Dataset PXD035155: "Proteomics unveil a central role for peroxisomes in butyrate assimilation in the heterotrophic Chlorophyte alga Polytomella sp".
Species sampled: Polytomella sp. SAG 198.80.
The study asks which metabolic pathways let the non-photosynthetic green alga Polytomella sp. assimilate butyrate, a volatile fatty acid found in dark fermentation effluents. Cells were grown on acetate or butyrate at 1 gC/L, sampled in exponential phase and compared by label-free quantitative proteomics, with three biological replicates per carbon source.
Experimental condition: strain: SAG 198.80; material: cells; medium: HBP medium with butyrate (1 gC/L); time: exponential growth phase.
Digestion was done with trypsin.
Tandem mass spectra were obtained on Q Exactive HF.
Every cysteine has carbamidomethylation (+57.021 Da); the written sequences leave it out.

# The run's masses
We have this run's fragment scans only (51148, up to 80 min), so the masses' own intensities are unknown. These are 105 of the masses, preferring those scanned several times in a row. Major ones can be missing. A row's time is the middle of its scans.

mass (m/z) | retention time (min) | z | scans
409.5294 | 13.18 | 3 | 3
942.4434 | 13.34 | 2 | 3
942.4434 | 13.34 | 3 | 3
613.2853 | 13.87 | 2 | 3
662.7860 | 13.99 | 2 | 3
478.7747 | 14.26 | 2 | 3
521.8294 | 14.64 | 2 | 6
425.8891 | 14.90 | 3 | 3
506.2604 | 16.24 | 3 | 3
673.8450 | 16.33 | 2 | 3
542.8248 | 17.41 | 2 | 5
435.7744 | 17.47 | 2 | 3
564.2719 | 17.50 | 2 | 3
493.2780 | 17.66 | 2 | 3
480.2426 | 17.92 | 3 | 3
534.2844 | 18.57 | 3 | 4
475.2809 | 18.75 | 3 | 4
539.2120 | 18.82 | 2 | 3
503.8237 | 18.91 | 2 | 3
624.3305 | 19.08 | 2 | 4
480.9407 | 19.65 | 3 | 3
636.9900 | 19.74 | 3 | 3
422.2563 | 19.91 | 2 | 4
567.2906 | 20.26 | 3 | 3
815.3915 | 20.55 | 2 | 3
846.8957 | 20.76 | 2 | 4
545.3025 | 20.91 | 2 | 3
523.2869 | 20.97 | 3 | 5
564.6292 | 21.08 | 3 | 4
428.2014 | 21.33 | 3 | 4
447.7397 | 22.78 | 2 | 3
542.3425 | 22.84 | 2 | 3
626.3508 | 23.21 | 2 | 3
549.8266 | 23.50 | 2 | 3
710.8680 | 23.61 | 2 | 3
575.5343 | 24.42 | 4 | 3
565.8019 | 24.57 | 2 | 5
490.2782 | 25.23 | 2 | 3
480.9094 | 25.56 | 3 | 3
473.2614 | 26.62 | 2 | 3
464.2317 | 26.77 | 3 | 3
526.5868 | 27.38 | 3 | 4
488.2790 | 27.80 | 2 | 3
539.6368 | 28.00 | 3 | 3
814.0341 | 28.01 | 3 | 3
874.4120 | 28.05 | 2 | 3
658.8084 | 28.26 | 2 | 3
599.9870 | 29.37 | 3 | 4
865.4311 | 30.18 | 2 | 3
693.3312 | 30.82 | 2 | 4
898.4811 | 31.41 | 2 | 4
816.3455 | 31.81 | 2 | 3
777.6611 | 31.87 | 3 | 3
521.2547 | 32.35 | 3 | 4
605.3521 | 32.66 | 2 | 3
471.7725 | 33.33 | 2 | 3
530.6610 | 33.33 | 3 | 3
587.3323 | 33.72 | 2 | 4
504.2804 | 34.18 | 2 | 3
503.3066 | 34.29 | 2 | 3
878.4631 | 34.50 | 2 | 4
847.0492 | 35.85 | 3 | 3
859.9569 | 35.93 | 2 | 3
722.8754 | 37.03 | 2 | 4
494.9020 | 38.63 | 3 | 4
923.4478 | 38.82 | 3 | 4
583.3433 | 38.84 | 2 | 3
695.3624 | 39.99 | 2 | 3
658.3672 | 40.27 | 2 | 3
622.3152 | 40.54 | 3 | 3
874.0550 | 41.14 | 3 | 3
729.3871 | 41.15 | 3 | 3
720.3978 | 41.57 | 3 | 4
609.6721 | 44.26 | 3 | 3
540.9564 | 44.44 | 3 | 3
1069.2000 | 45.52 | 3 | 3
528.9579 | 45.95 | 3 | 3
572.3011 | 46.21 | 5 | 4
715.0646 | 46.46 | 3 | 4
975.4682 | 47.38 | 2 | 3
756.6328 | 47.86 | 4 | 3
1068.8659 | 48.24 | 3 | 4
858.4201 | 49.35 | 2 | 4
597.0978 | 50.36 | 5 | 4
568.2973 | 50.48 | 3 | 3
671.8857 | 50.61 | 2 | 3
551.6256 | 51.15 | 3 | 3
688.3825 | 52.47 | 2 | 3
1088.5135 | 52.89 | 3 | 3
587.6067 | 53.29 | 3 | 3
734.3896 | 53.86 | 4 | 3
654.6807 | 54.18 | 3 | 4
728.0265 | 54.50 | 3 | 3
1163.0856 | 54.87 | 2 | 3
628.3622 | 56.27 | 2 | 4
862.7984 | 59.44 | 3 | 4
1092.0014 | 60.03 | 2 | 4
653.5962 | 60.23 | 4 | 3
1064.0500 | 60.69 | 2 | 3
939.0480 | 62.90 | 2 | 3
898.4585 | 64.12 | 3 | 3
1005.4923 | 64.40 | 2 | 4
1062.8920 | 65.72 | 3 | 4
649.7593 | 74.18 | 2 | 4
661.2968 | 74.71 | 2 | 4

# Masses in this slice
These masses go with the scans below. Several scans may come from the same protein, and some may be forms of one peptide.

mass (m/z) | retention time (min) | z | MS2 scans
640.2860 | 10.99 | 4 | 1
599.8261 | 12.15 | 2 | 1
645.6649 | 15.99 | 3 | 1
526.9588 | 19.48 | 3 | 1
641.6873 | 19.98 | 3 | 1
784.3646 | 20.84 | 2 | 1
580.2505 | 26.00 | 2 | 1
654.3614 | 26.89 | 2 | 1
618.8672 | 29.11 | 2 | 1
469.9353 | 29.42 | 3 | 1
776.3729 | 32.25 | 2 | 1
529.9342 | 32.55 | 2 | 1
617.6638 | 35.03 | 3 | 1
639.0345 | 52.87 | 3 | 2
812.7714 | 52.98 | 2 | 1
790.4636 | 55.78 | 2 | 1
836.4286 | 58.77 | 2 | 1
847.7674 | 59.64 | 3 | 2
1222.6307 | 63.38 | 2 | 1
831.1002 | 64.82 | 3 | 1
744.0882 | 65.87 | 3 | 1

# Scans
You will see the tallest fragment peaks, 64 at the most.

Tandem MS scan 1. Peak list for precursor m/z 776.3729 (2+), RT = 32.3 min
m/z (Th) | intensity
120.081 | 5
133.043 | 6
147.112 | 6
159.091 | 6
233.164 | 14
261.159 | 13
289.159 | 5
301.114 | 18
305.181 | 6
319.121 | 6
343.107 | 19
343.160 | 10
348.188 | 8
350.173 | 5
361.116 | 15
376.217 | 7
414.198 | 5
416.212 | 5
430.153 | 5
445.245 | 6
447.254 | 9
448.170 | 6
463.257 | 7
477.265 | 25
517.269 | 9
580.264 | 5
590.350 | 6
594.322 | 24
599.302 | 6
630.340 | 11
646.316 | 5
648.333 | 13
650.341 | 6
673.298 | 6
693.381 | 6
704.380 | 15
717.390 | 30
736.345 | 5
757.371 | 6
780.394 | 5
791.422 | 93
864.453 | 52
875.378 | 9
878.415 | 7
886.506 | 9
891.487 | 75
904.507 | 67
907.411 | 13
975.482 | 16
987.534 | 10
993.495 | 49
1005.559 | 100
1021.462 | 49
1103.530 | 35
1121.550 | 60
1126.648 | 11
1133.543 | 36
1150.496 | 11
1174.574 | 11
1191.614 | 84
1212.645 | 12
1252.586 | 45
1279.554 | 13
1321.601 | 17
Sequences that fit:
* NGQMQEFSIVENR | very likely
From: PCI domain-containing protein (PPAR00522_LOCUS6434, A0A7S0UV71, Polytomella parva)
Explained peaks:
| m/z | ion |
|---|---|
| 289.159 | y2 +NR |
| 517.269 | y4 +VE |
| 717.390 | y6 +SI |
| 864.453 | y7 +F |
| 993.495 | y8 +E |
| 1121.550 | y9 +Q |
| 1252.586 | y10 +M |
| 975.482 | y8-H2O |
| 1103.530 | y9-H2O |
| 343.160 | internal VEN |
| 348.188 | internal FSI |
| 447.254 | internal FSIV |
| 120.081 | imm(F) |

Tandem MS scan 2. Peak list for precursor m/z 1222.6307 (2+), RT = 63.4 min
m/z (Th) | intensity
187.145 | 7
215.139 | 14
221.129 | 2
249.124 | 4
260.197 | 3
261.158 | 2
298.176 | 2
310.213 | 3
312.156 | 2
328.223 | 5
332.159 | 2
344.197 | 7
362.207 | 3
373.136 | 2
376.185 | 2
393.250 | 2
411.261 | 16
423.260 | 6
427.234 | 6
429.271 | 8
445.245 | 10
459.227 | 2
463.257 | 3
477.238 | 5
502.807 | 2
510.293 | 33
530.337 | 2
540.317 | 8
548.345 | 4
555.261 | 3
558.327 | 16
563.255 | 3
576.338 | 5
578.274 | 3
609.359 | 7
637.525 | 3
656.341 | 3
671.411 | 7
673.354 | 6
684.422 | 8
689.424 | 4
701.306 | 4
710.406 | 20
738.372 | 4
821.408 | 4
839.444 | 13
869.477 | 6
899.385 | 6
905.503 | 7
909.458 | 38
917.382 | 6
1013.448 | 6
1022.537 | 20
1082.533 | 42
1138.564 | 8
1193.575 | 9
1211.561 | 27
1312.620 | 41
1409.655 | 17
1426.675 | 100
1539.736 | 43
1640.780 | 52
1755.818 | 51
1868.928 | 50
Sequences that fit:
* TLLTFLDTLNTENEETVSYLK | near certain
From: PCI domain-containing protein (PPAR00522_LOCUS6434, A0A7S0UV71, Polytomella parva)
Explained peaks:
| m/z | ion |
|---|---|
| 260.197 | y2 +LK |
| 423.260 | y3 +Y |
| 510.293 | y4 +S |
| 609.359 | y5 +V |
| 710.406 | y6 +T |
| 839.444 | y7 +E |
| 1082.533 | y9 +NE |
| 1211.561 | y10 +E |
| 1312.620 | y11 +T |
| 1426.675 | y12 +N |
| 1539.736 | y13 +L |
| 1640.780 | y14 +T |
| 1755.818 | y15 +D |
| 1868.928 | y16 +L |
| 215.139 | b2 +TL |
| 328.223 | b3 +L |
| 429.271 | b4 +T |
| 576.338 | b5 +F |
| 689.424 | b6 +L |
| 905.503 | b8 +DT |
| 1193.575 | y10-H2O |
| 1409.655 | y12-NH3 |
| 310.213 | b3-H2O |
| 411.261 | b4-H2O |
| 558.327 | b5-H2O |
| 671.411 | b6-H2O |
| 187.145 | a2 |
| 548.345 | a5 |
| 221.129 | internal TF-CO |
| 249.124 | internal TF |
| 261.158 | internal FL |
| 344.197 | internal LTF-H2O |
| 362.207 | internal LTF |
| 373.136 | internal ENE |
| 376.185 | internal FLD |
| 463.257 | internal VSYL |

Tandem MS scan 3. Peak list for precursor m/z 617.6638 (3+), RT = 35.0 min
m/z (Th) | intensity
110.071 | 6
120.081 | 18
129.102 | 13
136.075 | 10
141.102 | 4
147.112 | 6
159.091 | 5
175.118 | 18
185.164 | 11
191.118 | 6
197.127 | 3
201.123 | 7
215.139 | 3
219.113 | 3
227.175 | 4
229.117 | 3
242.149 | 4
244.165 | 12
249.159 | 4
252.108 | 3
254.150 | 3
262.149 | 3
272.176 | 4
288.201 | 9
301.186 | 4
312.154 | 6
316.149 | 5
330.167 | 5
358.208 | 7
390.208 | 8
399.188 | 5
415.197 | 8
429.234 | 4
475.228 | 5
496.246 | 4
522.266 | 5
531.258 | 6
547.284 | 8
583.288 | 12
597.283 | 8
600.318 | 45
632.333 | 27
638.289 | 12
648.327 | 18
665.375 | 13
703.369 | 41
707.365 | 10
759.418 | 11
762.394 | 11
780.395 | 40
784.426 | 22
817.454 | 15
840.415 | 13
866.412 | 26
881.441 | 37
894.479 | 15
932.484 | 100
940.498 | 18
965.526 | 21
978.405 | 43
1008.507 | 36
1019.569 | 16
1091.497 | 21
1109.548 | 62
Sequences that fit:
* VLDTLSIDLTN[Deamidated]GHINPK | near certain
From: SAC domain-containing protein (PPAR00522_LOCUS1288, A0A7S0URE1, Polytomella parva)
Explained peaks:
| m/z | ion |
|---|---|
| 147.112 | y1 +K |
| 244.165 | y2 +P |
| 358.208 | y3 +N |
| 665.375 | y6 +GHI |
| 780.395 | y7 +N[Deamidated] |
| 881.441 | y8 +T |
| 1109.548 | y10 +DL |
| 762.394 | y14(2+) |
| 429.234 | b4 |
| 129.102 | y1-H2O |
| 703.369 | y13-NH3(2+) |
| 185.164 | a2 |
| 312.154 | internal LDT-H2O |
| 316.149 | internal SID |
| 330.167 | internal LDT |
| 110.071 | imm(H) |

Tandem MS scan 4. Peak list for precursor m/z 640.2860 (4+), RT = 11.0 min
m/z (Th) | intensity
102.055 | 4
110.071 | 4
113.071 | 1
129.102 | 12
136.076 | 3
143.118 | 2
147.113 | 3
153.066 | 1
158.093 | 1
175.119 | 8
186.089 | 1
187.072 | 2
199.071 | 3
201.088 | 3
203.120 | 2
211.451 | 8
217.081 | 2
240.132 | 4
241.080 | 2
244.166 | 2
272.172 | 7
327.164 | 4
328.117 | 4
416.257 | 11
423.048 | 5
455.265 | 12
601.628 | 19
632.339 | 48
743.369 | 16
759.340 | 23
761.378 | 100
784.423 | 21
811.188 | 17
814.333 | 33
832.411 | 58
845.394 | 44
Sequences that fit:
* DTNHETSNENQDKNVAESEQLR | very likely
From: AAA+ ATPase domain-containing protein (PPAR00522_LOCUS20848, A0A7S0YW06, Polytomella parva)
Explained peaks:
| m/z | ion |
|---|---|
| 175.119 | y1 +R |
| 416.257 | y3 +QL |
| 632.339 | y5 +SE |
| 761.378 | y6 +E |
| 832.411 | y7 +A |
| 217.081 | b2 +DT |
| 814.333 | b14(2+) |
| 158.093 | y1-NH3 |
| 743.369 | y6-H2O |
| 199.071 | b2-H2O |
| 201.088 | internal AE |
| 102.055 | imm(E) |
| 110.071 | imm(H) |

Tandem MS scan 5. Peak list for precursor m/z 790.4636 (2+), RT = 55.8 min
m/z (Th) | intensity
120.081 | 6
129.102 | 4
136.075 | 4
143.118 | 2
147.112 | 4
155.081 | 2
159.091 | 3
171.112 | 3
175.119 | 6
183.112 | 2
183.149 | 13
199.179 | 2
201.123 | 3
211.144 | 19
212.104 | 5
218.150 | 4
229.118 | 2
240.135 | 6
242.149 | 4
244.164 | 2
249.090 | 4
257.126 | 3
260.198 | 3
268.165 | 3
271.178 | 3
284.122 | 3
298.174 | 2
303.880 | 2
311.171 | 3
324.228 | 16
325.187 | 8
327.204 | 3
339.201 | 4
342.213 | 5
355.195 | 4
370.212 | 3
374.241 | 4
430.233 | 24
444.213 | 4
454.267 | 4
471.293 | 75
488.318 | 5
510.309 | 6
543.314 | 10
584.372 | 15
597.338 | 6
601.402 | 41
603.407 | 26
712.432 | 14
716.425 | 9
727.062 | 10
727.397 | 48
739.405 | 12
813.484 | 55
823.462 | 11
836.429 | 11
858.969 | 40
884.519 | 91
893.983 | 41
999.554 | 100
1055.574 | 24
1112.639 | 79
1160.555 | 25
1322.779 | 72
Sequences that fit:
* GSIPLLWTQLPNIK | near certain
From: SAC domain-containing protein (PPAR00522_LOCUS1288, A0A7S0URE1, Polytomella parva)
Explained peaks:
| m/z | ion |
|---|---|
| 147.112 | y1 +K |
| 260.198 | y2 +I |
| 374.241 | y3 +N |
| 471.293 | y4 +P |
| 584.372 | y5 +L |
| 712.432 | y6 +Q |
| 813.484 | y7 +T |
| 999.554 | y8 +W |
| 1112.639 | y9 +L |
| 1322.779 | y11 +PL |
| 355.195 | b4 |
| 129.102 | y1-H2O |
| 454.267 | y4-NH3 |
| 240.135 | b3-H2O |
| 327.204 | a4 |
| 183.112 | internal SI-H2O |
| 183.149 | internal IP-CO |
| 201.123 | internal SI |
| 211.144 | internal IP |
| 212.104 | internal PN |
| 242.149 | internal QL |
| 298.174 | internal SIP |
| 324.228 | internal IPL |
| 325.187 | internal LPN |
| 339.201 | internal QLP |
| 510.309 | internal PLLW |
| 159.091 | imm(W) |

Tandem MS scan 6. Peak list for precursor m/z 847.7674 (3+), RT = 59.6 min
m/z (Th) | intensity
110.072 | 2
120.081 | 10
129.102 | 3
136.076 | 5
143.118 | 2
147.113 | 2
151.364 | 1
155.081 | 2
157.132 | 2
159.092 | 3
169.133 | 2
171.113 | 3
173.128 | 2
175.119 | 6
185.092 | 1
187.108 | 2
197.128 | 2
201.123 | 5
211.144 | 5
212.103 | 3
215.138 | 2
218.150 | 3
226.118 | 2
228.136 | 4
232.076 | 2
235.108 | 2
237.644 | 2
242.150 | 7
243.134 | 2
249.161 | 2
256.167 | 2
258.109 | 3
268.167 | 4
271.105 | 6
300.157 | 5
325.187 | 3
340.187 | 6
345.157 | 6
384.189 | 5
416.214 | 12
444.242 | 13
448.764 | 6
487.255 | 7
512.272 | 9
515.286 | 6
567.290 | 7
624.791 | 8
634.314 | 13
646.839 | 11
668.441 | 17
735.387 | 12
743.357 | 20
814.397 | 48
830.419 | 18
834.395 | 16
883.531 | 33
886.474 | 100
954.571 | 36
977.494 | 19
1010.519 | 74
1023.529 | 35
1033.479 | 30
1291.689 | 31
Sequences that fit:
* EGLLAPLEFFPTTDPVANNAPEAK | very likely
From: AAA+ ATPase domain-containing protein (PPAR00522_LOCUS18300, A0A7S0VCJ1, Polytomella parva)
Explained peaks:
| m/z | ion |
|---|---|
| 147.113 | y1 +K |
| 218.150 | y2 +A |
| 444.242 | y4 +PE |
| 515.286 | y5 +A |
| 743.357 | y7 +NN |
| 814.397 | y8 +A |
| 1010.519 | y10 +PV |
| 300.157 | b3 +EGL |
| 129.102 | y1-H2O |
| 201.123 | y2-NH3 |
| 268.167 | internal PVA |
| 340.187 | internal PLE |
| 487.255 | internal PLEF |
| 567.290 | internal PVANNA |
| 120.081 | imm(F) |

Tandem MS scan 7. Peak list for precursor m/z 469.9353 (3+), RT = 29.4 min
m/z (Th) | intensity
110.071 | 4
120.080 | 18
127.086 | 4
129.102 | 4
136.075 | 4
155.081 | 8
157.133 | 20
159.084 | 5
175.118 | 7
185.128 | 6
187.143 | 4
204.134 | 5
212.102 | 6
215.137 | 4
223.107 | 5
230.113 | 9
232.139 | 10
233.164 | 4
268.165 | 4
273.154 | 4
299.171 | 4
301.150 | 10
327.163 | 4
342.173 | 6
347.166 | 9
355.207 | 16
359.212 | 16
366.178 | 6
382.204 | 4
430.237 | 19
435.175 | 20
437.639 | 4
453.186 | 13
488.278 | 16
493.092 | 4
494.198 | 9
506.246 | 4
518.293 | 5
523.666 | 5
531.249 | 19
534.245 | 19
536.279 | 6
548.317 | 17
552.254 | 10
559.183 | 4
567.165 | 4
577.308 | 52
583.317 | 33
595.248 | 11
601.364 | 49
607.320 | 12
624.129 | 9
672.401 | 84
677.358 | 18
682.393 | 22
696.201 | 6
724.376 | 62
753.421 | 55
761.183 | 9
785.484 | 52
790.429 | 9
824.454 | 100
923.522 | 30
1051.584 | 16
Sequences that fit:
* AIATGAVAAVIDHAK | near certain
From: PCI domain-containing protein (PPAR00522_LOCUS6434, A0A7S0UV71, Polytomella parva)
Explained peaks:
| m/z | ion |
|---|---|
| 355.207 | y3 +HAK |
| 583.317 | y5 +ID |
| 753.421 | y7 +AV |
| 824.454 | y8 +A |
| 923.522 | y9 +V |
| 1051.584 | y11 +GA |
| 185.128 | b2 +AI |
| 129.102 | y1-H2O |
| 157.133 | a2 |
| 212.102 | internal ATG-H2O |
| 230.113 | internal ATG |
| 299.171 | internal GAVA |
| 301.150 | internal ATGA |
| 366.178 | internal IDH |
| 110.071 | imm(H) |

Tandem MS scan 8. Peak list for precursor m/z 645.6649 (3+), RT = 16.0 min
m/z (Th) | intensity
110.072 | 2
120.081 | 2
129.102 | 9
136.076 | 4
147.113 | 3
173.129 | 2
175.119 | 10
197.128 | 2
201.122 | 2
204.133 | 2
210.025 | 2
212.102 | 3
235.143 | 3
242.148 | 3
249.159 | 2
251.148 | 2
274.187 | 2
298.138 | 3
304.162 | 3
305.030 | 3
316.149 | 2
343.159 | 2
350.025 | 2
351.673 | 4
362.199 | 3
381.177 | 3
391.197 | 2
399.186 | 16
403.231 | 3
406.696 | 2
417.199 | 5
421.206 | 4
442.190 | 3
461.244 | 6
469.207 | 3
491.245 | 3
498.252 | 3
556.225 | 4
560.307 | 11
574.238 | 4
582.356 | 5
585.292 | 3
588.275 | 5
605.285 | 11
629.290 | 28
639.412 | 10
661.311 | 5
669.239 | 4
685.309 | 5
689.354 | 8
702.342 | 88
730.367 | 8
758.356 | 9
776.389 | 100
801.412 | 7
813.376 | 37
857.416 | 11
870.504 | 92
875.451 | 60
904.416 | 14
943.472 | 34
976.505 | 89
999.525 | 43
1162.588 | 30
Sequences that fit:
* VYQQSTSVVLQPNETNK | very likely
From: SAC domain-containing protein (PPAR00522_LOCUS1288, A0A7S0URE1, Polytomella parva)
Explained peaks:
| m/z | ion |
|---|---|
| 147.113 | y1 +K |
| 362.199 | y3 +TN |
| 491.245 | y4 +E |
| 605.285 | y5 +N |
| 702.342 | y6 +P |
| 351.673 | y6(2+) |
| 943.472 | y8 +LQ |
| 391.197 | b3 +VYQ |
| 129.102 | y1-H2O |
| 685.309 | y6-NH3 |
| 343.159 | y6-NH3(2+) |
| 813.376 | y7-NH3 |
| 406.696 | y7-H2O(2+) |
| 588.275 | b5-H2O |
| 235.143 | a2 |
| 442.190 | internal PNET |
| 136.076 | imm(Y) |

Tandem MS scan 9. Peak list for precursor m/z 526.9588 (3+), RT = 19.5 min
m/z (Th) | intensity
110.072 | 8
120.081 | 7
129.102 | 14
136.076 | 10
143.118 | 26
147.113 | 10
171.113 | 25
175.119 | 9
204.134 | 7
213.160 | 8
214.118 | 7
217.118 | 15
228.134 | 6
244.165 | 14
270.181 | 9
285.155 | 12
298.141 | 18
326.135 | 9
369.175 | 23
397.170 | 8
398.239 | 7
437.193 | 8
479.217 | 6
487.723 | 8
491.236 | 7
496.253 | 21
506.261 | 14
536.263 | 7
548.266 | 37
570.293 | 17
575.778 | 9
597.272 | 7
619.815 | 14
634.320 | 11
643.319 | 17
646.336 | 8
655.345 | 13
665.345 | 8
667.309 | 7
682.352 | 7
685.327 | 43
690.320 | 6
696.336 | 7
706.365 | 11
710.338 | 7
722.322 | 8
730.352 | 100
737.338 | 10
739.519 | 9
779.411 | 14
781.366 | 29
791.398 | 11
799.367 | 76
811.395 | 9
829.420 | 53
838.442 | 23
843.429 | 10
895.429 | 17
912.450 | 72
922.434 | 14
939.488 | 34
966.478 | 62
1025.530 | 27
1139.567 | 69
Sequences that fit:
* AVVAVNLINHGGTEGK | near certain
From: SAC domain-containing protein (PPAR00522_LOCUS1288, A0A7S0URE1, Polytomella parva)
Explained peaks:
| m/z | ion |
|---|---|
| 147.113 | y1 +K |
| 204.134 | y2 +G |
| 491.236 | y5 +GTE |
| 548.266 | y6 +G |
| 685.327 | y7 +H |
| 799.367 | y8 +N |
| 912.450 | y9 +I |
| 1025.530 | y10 +L |
| 1139.567 | y11 +N |
| 570.293 | y11(2+) |
| 655.345 | y13(2+) +AV |
| 171.113 | b2 +AV |
| 270.181 | b3 +V |
| 129.102 | y1-H2O |
| 667.309 | y7-H2O |
| 781.366 | y8-H2O |
| 895.429 | y9-NH3 |
| 646.336 | y13-H2O(2+) |
| 143.118 | a2 |
| 214.118 | internal VN |
| 228.134 | internal NL |
| 285.155 | internal AVN |
| 398.239 | internal AVNL |
| 110.072 | imm(H) |

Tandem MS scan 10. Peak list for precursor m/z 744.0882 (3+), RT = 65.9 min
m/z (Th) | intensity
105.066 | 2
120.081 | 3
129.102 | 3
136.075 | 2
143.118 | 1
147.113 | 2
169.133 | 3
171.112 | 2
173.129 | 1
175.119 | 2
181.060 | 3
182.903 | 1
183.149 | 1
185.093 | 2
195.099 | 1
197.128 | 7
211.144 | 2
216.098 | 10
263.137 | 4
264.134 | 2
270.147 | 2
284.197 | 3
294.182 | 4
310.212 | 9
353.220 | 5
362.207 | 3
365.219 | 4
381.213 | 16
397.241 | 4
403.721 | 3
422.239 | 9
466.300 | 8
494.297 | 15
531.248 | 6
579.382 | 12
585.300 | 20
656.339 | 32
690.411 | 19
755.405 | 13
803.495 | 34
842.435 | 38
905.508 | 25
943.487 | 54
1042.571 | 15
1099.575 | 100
Sequences that fit:
* SQPSPVLPVLLGVTSVAYGAFK | near certain
From: SAC domain-containing protein (PPAR00522_LOCUS1288, A0A7S0URE1, Polytomella parva)
Explained peaks:
| m/z | ion |
|---|---|
| 147.113 | y1 +K |
| 294.182 | y2 +F |
| 365.219 | y3 +A |
| 422.239 | y4 +G |
| 585.300 | y5 +Y |
| 656.339 | y6 +A |
| 755.405 | y7 +V |
| 842.435 | y8 +S |
| 943.487 | y9 +T |
| 1042.571 | y10 +V |
| 1099.575 | y11 +G |
| 216.098 | b2 +SQ |
| 905.508 | b9 |
| 129.102 | y1-H2O |
| 143.118 | internal LG-CO |
| 169.133 | internal PV-CO |
| 171.112 | internal LG |
| 183.149 | internal LP-CO |
| 185.093 | internal PS |
| 197.128 | internal PV |
| 211.144 | internal LP |
| 284.197 | internal LLG |
| 310.212 | internal PVL |
| 381.213 | internal PSPV |
| 397.241 | internal SPVL |
| 494.297 | internal PSPVL |
| 579.382 | internal PVLLGV |
| 120.081 | imm(F) |
| 136.075 | imm(Y) |

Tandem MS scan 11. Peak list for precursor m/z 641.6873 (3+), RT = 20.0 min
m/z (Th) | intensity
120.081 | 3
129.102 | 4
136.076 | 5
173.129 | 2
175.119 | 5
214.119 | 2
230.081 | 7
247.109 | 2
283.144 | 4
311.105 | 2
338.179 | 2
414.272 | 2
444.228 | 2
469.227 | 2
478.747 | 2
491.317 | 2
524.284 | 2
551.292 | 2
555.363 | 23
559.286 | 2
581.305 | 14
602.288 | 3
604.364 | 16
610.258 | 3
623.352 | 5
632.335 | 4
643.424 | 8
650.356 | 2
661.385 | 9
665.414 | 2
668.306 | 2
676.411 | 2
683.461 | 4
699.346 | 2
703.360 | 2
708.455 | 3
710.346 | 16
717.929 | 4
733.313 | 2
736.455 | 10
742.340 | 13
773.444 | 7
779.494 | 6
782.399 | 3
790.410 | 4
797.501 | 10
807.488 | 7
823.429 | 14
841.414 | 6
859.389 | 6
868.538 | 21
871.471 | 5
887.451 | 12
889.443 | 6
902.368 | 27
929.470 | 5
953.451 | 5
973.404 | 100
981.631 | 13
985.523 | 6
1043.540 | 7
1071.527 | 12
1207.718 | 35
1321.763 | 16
Sequences that fit:
* AAAM[Oxidation]QLNPELANKPVLAR | near certain
From: SAC domain-containing protein (PPAR00522_LOCUS1288, A0A7S0URE1, Polytomella parva)
Explained peaks:
| m/z | ion |
|---|---|
| 175.119 | y1 +R |
| 555.363 | y5 |
| 683.461 | y6 +K |
| 797.501 | y7 +N |
| 868.538 | y8 +A |
| 981.631 | y9 +L |
| 491.317 | y9(2+) |
| 1207.718 | y11 +PE |
| 604.364 | y11(2+) |
| 1321.763 | y12 +N |
| 661.385 | y12(2+) |
| 717.929 | y13(2+) +L |
| 214.119 | b3 +AAA |
| 773.444 | y14-NH3(2+) |

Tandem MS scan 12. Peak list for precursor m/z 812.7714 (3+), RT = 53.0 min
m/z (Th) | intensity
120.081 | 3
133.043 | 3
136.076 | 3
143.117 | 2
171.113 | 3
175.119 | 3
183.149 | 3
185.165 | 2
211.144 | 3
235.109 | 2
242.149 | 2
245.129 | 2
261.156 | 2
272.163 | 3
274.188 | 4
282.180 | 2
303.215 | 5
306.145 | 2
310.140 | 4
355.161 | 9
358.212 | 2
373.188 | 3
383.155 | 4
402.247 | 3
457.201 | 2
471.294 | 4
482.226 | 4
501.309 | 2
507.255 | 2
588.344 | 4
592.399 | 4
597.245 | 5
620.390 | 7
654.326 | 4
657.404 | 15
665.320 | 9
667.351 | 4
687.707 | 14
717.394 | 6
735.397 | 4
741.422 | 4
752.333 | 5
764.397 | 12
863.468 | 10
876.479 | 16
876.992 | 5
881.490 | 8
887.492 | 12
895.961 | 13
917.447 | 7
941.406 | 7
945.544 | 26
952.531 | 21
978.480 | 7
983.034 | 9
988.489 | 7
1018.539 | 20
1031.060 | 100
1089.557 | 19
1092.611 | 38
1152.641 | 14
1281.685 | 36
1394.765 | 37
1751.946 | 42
Sequences that fit:
* IVCPPDPFLLESLASHGVVVQR with an M+3 precursor | near certain
From: AAA+ ATPase domain-containing protein (PPAR00522_LOCUS18300, A0A7S0VCJ1, Polytomella parva)
Explained peaks:
| m/z | ion |
|---|---|
| 175.119 | y1 +R |
| 402.247 | y3 +VQ |
| 501.309 | y4 +V |
| 657.404 | y6 +GV |
| 881.490 | y8 +SH |
| 952.531 | y9 +A |
| 1152.641 | y11 +SL |
| 1281.685 | y12 +E |
| 1394.765 | y13 +L |
| 1751.946 | y16 +PFL |
| 876.479 | y16(2+) |
| 1031.060 | y19(2+) +PPD |
| 687.707 | y19(3+) |
| 373.188 | b3 +IVC |
| 917.447 | b17(2+) |
| 863.468 | y8-H2O |
| 185.165 | a2 |
| 245.129 | internal PF |
| 261.156 | internal FL |
| 310.140 | internal PPD |
| 358.212 | internal PFL |
| 471.294 | internal PFLL |
| 120.081 | imm(F) |
| 133.043 | imm(C(cam)) |

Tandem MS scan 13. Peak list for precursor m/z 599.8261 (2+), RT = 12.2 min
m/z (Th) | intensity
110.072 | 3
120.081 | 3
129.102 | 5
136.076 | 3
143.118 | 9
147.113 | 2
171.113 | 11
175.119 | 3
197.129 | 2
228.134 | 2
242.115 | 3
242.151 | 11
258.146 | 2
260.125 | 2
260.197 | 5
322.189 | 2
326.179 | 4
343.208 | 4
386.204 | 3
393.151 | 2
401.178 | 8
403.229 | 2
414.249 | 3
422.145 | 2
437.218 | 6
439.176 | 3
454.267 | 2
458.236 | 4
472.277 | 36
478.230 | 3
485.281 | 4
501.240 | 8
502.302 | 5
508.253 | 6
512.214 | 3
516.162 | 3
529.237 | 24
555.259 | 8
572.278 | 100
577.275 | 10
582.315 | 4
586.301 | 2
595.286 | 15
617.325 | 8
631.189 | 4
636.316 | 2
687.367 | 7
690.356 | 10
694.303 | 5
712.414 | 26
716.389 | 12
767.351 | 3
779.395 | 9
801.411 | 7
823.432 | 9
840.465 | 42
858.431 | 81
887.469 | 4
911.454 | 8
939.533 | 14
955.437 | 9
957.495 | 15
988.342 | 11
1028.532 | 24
Sequences that fit:
* AVAVGNSQPDLK | near certain
From: Sucrose phosphatase-like domain-containing protein (PPAR00522_LOCUS18702, A0A7S0YPN1, Polytomella parva)
Explained peaks:
| m/z | ion |
|---|---|
| 147.113 | y1 +K |
| 260.197 | y2 +L |
| 472.277 | y4 +PD |
| 687.367 | y6 +SQ |
| 801.411 | y7 +N |
| 858.431 | y8 +G |
| 957.495 | y9 +V |
| 1028.532 | y10 +A |
| 171.113 | b2 +AV |
| 242.151 | b3 +A |
| 129.102 | y1-H2O |
| 454.267 | y4-H2O |
| 143.118 | a2 |
| 228.134 | internal AVG |
Probably mixed in: AIHDASIANGQVDVQQK (3+), giving b3 322.189, y3 403.229, b4 437.218, y4 502.302, b5 508.253, b6 595.286, y5 617.325, y6 716.389

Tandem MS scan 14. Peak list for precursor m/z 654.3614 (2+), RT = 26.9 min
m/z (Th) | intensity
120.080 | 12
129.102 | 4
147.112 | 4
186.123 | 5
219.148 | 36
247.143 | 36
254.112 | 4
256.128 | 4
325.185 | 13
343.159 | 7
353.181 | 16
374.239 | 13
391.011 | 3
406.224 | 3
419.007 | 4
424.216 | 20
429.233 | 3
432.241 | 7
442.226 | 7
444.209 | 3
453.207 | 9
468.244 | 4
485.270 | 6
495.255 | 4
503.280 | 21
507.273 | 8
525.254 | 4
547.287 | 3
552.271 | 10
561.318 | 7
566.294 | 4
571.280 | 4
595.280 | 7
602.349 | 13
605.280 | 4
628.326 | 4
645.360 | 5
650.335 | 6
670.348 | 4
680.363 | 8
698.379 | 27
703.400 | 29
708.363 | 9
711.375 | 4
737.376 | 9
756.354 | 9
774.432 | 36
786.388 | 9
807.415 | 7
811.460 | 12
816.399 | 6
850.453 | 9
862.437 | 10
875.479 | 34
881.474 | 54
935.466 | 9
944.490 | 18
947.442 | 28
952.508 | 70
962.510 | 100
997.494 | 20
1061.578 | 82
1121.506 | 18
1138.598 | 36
Sequences that fit:
* APSVAGGFLTSATK with an M+1 precursor | very likely
From: PCI domain-containing protein (PPAR00522_LOCUS6434, A0A7S0UV71, Polytomella parva)
Explained peaks:
| m/z | ion |
|---|---|
| 147.112 | y1 +K |
| 406.224 | y4 +SAT |
| 507.273 | y5 +T |
| 881.474 | y9 |
| 952.508 | y10 +A |
| 1138.598 | y12 +SV |
| 256.128 | b3 +APS |
| 129.102 | y1-H2O |
| 602.349 | y6-H2O |
| 807.415 | y8-NH3 |
| 432.241 | y9-H2O(2+) |
| 935.466 | y10-NH3 |
| 468.244 | y10-NH3(2+) |
| 120.080 | imm(F) |

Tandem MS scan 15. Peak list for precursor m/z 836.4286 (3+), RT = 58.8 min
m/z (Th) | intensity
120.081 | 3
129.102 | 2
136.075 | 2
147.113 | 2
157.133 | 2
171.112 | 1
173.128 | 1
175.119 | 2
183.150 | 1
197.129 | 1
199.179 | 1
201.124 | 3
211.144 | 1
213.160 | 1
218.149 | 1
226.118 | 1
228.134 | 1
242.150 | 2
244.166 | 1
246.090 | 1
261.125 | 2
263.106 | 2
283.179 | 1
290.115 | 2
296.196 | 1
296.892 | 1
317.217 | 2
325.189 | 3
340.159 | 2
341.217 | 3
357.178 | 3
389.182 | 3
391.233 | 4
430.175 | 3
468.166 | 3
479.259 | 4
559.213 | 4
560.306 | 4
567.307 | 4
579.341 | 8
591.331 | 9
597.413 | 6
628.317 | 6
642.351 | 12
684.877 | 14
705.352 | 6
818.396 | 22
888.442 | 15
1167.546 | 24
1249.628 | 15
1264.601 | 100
Sequences that fit:
* ISLADVAAM[Oxidation]LQLPSADDAEYVVAK with an M+1 precursor | very likely
From: PCI domain-containing protein (PPAR00522_LOCUS6434, A0A7S0UV71, Polytomella parva)
Explained peaks:
| m/z | ion |
|---|---|
| 147.113 | y1 +K |
| 218.149 | y2 +A |
| 317.217 | y3 +V |
| 579.341 | y5 +YV |
| 1167.546 | y11 |
| 1264.601 | y12 +P |
| 201.124 | b2 +IS |
| 888.442 | b9 |
| 129.102 | y1-H2O |
| 296.196 | b3-H2O |
| 173.128 | a2 |
| 171.112 | internal VA |
| 183.150 | internal LP-CO |
| 211.144 | internal LP |
| 242.150 | internal LQ |
| 261.125 | internal M[Oxidation]L |
| 290.115 | internal AAM[Oxidation] |
| 357.178 | internal ADVA |
| 389.182 | internal M[Oxidation]LQ |
| 136.075 | imm(Y) |

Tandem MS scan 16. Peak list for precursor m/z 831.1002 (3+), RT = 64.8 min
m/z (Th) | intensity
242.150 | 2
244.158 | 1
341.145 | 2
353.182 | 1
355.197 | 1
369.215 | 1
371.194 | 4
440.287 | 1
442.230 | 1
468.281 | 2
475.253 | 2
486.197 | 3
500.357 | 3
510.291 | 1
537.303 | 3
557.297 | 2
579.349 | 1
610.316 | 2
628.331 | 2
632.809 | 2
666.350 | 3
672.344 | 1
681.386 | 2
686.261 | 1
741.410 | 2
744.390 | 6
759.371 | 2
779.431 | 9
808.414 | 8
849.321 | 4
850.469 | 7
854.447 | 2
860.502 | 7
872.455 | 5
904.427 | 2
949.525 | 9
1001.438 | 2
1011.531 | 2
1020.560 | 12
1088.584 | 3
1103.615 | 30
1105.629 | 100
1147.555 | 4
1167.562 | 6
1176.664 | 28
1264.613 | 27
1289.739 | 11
Sequences that fit:
* ISLADVAAMLQLPSADDAEYVVAK with an M+1 precursor | very likely
From: PCI domain-containing protein (PPAR00522_LOCUS6434, A0A7S0UV71, Polytomella parva)
Explained peaks:
| m/z | ion |
|---|---|
| 579.349 | y5 |
| 779.431 | y7 +AE |
| 1167.562 | y11 |
| 1264.613 | y12 +P |
| 632.809 | y12(2+) |
| 741.410 | b8 |
| 872.455 | b9 +M |
| 854.447 | b9-H2O |

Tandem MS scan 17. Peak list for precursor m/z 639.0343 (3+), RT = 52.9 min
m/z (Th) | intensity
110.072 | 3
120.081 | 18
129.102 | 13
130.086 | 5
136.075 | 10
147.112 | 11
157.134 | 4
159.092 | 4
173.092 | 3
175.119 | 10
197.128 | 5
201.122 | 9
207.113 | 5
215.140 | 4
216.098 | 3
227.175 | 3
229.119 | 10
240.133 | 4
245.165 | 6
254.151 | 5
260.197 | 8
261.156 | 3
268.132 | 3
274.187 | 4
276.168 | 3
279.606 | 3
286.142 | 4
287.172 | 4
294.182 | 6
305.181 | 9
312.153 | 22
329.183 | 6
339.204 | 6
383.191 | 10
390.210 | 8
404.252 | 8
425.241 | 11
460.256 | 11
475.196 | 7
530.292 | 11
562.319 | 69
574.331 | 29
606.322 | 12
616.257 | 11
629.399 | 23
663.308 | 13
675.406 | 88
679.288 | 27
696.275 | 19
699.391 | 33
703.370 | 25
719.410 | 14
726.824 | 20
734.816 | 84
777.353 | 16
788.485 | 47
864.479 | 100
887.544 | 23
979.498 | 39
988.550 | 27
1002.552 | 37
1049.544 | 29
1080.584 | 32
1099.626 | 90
Sequences that fit:
* EKAGFLAVPDVIISAVGTK | near certain
From: Sucrose phosphatase-like domain-containing protein (PPAR00522_LOCUS18702, A0A7S0YPN1, Polytomella parva)
Explained peaks:
| m/z | ion |
|---|---|
| 147.112 | y1 +K |
| 305.181 | y3 +GT |
| 404.252 | y4 +V |
| 562.319 | y6 +SA |
| 675.406 | y7 +I |
| 788.485 | y8 +I |
| 887.544 | y9 +V |
| 1099.626 | y11 +PD |
| 329.183 | b3 +EKA |
| 129.102 | y1-H2O |
| 130.086 | y1-NH3 |
| 287.172 | y3-H2O |
| 240.133 | b2-H2O |
| 312.153 | b3-NH3 |
| 699.391 | b7-H2O |
| 383.191 | internal AVPD |
| 425.241 | internal PDVI |
| 120.081 | imm(F) |

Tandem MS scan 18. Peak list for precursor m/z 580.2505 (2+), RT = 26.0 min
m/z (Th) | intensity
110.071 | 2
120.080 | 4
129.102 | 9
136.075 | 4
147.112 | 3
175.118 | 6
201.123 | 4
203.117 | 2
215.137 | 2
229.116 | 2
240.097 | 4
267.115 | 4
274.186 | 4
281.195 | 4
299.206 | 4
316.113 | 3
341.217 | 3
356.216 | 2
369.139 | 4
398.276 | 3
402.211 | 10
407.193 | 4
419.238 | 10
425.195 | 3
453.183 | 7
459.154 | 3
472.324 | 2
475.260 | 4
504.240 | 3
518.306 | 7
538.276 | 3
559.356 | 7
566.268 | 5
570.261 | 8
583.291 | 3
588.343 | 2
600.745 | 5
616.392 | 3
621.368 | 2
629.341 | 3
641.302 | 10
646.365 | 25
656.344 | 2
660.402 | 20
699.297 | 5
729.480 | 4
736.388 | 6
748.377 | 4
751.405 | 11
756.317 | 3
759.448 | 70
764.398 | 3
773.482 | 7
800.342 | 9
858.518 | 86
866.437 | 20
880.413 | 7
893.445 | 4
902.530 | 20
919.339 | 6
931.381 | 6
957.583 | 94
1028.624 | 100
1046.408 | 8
Sequences that fit:
* LDMTEYMEK | very likely
From: AAA+ ATPase domain-containing protein (PPAR00522_LOCUS20848, A0A7S0YW06, Polytomella parva)
Explained peaks:
| m/z | ion |
|---|---|
| 147.112 | y1 +K |
| 407.193 | y3 +ME |
| 570.261 | y4 +Y |
| 699.297 | y5 +E |
| 800.342 | y6 +T |
| 931.381 | y7 +M |
| 1046.408 | y8 +D |
| 229.116 | b2 +LD |
| 129.102 | y1-H2O |
| 201.123 | a2 |
| 136.075 | imm(Y) |
Probably mixed in: KAVVIQVPFR (2+), giving y1 175.118, b3 299.206, b4 398.276, y3 419.238, y4 518.306, y5 646.365, y6 759.448, y7 858.518, y8 957.583, y9 1028.624

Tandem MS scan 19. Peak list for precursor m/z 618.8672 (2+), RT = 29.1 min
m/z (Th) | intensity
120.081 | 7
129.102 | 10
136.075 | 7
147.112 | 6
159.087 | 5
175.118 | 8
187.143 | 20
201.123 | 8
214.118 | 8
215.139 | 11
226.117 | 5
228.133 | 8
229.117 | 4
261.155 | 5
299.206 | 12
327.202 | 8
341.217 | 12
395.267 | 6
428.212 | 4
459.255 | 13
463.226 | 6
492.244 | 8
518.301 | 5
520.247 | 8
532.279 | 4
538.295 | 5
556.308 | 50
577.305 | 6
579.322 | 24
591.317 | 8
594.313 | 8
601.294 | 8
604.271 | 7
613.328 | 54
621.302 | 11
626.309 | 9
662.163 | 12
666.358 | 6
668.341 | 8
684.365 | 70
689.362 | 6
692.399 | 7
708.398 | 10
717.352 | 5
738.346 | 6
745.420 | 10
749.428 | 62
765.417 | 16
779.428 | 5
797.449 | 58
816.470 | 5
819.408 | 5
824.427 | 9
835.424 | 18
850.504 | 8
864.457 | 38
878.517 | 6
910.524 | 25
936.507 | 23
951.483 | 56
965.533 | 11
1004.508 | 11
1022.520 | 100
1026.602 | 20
Sequences that fit:
* VGGLLLAGPPGTGK | near certain
From: AAA+ ATPase domain-containing protein (PPAR00522_LOCUS18300, A0A7S0VCJ1, Polytomella parva)
Explained peaks:
| m/z | ion |
|---|---|
| 147.112 | y1 +K |
| 459.255 | y5 |
| 556.308 | y6 +P |
| 613.328 | y7 +G |
| 684.365 | y8 +A |
| 797.449 | y9 +L |
| 214.118 | b3 +VGG |
| 327.202 | b4 +L |
| 538.295 | y6-H2O |
| 666.358 | y8-H2O |
| 129.102 | a2 |
| 299.206 | a4 |
| 226.117 | internal AGP |
| 228.133 | internal GGL |
| 341.217 | internal GGLL |

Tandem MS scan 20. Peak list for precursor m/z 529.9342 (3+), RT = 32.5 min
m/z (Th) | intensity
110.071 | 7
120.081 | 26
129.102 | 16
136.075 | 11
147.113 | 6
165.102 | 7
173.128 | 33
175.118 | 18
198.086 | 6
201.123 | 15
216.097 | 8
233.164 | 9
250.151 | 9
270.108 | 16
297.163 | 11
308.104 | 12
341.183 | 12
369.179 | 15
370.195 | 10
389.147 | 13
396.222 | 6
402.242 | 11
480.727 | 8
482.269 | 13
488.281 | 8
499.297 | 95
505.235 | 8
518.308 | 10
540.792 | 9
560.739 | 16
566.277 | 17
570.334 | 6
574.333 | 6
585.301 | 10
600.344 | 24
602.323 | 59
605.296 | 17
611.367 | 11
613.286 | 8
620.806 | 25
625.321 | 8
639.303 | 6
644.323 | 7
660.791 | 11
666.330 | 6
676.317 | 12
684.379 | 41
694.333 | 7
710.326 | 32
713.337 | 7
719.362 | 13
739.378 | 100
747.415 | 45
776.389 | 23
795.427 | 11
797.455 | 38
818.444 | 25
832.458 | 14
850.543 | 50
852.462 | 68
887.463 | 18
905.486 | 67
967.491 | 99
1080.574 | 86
Sequences that fit:
* TVFCLDLHNEAIR | near certain
From: PCI domain-containing protein (PPAR00522_LOCUS6434, A0A7S0UV71, Polytomella parva)
Explained peaks:
| m/z | ion |
|---|---|
| 175.118 | y1 +R |
| 488.281 | y4 +EAI |
| 602.323 | y5 +N |
| 739.378 | y6 +H |
| 370.195 | y6(2+) |
| 852.462 | y7 +L |
| 967.491 | y8 +D |
| 1080.574 | y9 +L |
| 540.792 | y9(2+) |
| 620.806 | y10(2+) +C |
| 201.123 | b2 +TV |
| 585.301 | y5-NH3 |
| 173.128 | a2 |
| 308.104 | internal FC |
| 389.147 | internal CLD |
| 110.071 | imm(H) |
| 120.081 | imm(F) |

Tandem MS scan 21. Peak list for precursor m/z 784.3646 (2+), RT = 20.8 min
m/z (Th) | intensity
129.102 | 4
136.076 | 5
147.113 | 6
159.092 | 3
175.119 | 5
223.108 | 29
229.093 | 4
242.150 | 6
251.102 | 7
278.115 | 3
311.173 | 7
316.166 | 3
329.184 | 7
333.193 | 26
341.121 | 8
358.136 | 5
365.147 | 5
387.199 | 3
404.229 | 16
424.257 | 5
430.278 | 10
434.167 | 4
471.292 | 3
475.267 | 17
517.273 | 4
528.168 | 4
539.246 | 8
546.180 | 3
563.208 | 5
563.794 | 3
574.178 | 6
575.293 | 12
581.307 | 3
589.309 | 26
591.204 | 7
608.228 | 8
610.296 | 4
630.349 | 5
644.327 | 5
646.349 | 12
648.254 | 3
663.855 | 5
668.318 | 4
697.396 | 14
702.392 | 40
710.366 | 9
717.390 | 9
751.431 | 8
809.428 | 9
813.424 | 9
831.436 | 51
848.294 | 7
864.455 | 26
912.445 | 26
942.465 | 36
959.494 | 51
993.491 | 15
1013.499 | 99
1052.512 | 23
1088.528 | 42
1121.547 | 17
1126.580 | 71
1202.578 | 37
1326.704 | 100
Sequences that fit:
* SYNNEQELNAAWK with an M+1 precursor | very likely
From: EF-hand domain-containing protein (PPAR00522_LOCUS8307, A0A7S0YEH7, Polytomella parva)
Explained peaks:
| m/z | ion |
|---|---|
| 147.113 | y1 +K |
| 333.193 | y2 +W |
| 404.229 | y3 +A |
| 475.267 | y4 +A |
| 589.309 | y5 +N |
| 702.392 | y6 +L |
| 831.436 | y7 +E |
| 959.494 | y8 +Q |
| 1088.528 | y9 +E |
| 1202.578 | y10 +N |
| 251.102 | b2 +SY |
| 365.147 | b3 +N |
| 608.228 | b5 +NE |
| 129.102 | y1-H2O |
| 316.166 | y2-NH3 |
| 387.199 | y3-NH3 |
| 813.424 | y7-H2O |
| 942.465 | y8-NH3 |
| 591.204 | b5-NH3 |
| 223.108 | a2 |
| 229.093 | internal NN |
| 278.115 | internal YN |
| 358.136 | internal NNE |
| 136.076 | imm(Y) |
| 159.092 | imm(W) |

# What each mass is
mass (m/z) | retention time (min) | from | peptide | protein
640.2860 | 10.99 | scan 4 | DTNHETSNENQDKNVAESEQLR | AAA+ ATPase domain-containing protein (A0A7S0YW06)
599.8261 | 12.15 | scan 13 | AVAVGNSQPDLK | Sucrose phosphatase-like domain-containing protein (A0A7S0YPN1)
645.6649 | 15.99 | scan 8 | VYQQSTSVVLQPNETNK | SAC domain-containing protein (A0A7S0URE1)
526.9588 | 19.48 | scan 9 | AVVAVNLINHGGTEGK | SAC domain-containing protein (A0A7S0URE1)
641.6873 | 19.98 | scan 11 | AAAM[Oxidation]QLNPELANKPVLAR | SAC domain-containing protein (A0A7S0URE1)
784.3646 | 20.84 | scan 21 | SYNNEQELNAAWK with an M+1 precursor | EF-hand domain-containing protein (A0A7S0YEH7)
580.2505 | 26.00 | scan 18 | LDMTEYMEK | AAA+ ATPase domain-containing protein (A0A7S0YW06)
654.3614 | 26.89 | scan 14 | APSVAGGFLTSATK with an M+1 precursor | PCI domain-containing protein (A0A7S0UV71)
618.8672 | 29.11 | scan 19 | VGGLLLAGPPGTGK | AAA+ ATPase domain-containing protein (A0A7S0VCJ1)
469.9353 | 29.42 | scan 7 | AIATGAVAAVIDHAK | PCI domain-containing protein (A0A7S0UV71)
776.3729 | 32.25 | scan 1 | NGQMQEFSIVENR | PCI domain-containing protein (A0A7S0UV71)
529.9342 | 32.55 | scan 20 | TVFCLDLHNEAIR | PCI domain-containing protein (A0A7S0UV71)
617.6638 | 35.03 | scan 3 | VLDTLSIDLTN[Deamidated]GHINPK | SAC domain-containing protein (A0A7S0URE1)
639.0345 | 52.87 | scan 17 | EKAGFLAVPDVIISAVGTK | Sucrose phosphatase-like domain-containing protein (A0A7S0YPN1)
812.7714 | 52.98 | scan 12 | IVCPPDPFLLESLASHGVVVQR with an M+3 precursor | AAA+ ATPase domain-containing protein (A0A7S0VCJ1)
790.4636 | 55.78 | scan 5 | GSIPLLWTQLPNIK | SAC domain-containing protein (A0A7S0URE1)
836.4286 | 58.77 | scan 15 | ISLADVAAM[Oxidation]LQLPSADDAEYVVAK with an M+1 precursor | PCI domain-containing protein (A0A7S0UV71)
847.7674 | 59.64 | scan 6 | EGLLAPLEFFPTTDPVANNAPEAK | AAA+ ATPase domain-containing protein (A0A7S0VCJ1)
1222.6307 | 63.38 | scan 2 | TLLTFLDTLNTENEETVSYLK | PCI domain-containing protein (A0A7S0UV71)
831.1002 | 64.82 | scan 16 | ISLADVAAMLQLPSADDAEYVVAK with an M+1 precursor | PCI domain-containing protein (A0A7S0UV71)
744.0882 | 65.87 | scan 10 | SQPSPVLPVLLGVTSVAYGAFK | SAC domain-containing protein (A0A7S0URE1)

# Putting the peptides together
- Scans 1, 2, 7, 14, 15, 16 and 20: 6 peptides of PCI domain-containing protein (PPAR00522_LOCUS6434, A0A7S0UV71, Polytomella parva). These scans cover residues 69-89, 325-338, 473-485, 521-559 and 584-596 of its 633 residues.
- Scans 3, 5, 8, 9, 10 and 11: 6 peptides of SAC domain-containing protein (PPAR00522_LOCUS1288, A0A7S0URE1, Polytomella parva). These scans cover residues 9-42, 141-158, 259-272, 302-317 and 517-538 of its 666 residues.
- Scans 4 and 18: 2 peptides of AAA+ ATPase domain-containing protein (PPAR00522_LOCUS20848, A0A7S0YW06, Polytomella parva). These scans cover residues 38-59 and 198-206 of its 356 residues.
- Scans 6, 12 and 19: 3 peptides of AAA+ ATPase domain-containing protein (PPAR00522_LOCUS18300, A0A7S0VCJ1, Polytomella parva). These scans cover residues 300-323, 477-498 and 622-635 of its 916 residues.
- Scans 13 and 17: 2 peptides of Sucrose phosphatase-like domain-containing protein (PPAR00522_LOCUS18702, A0A7S0YPN1, Polytomella parva). These scans cover residues 309-327 and 472-483 of its 534 residues.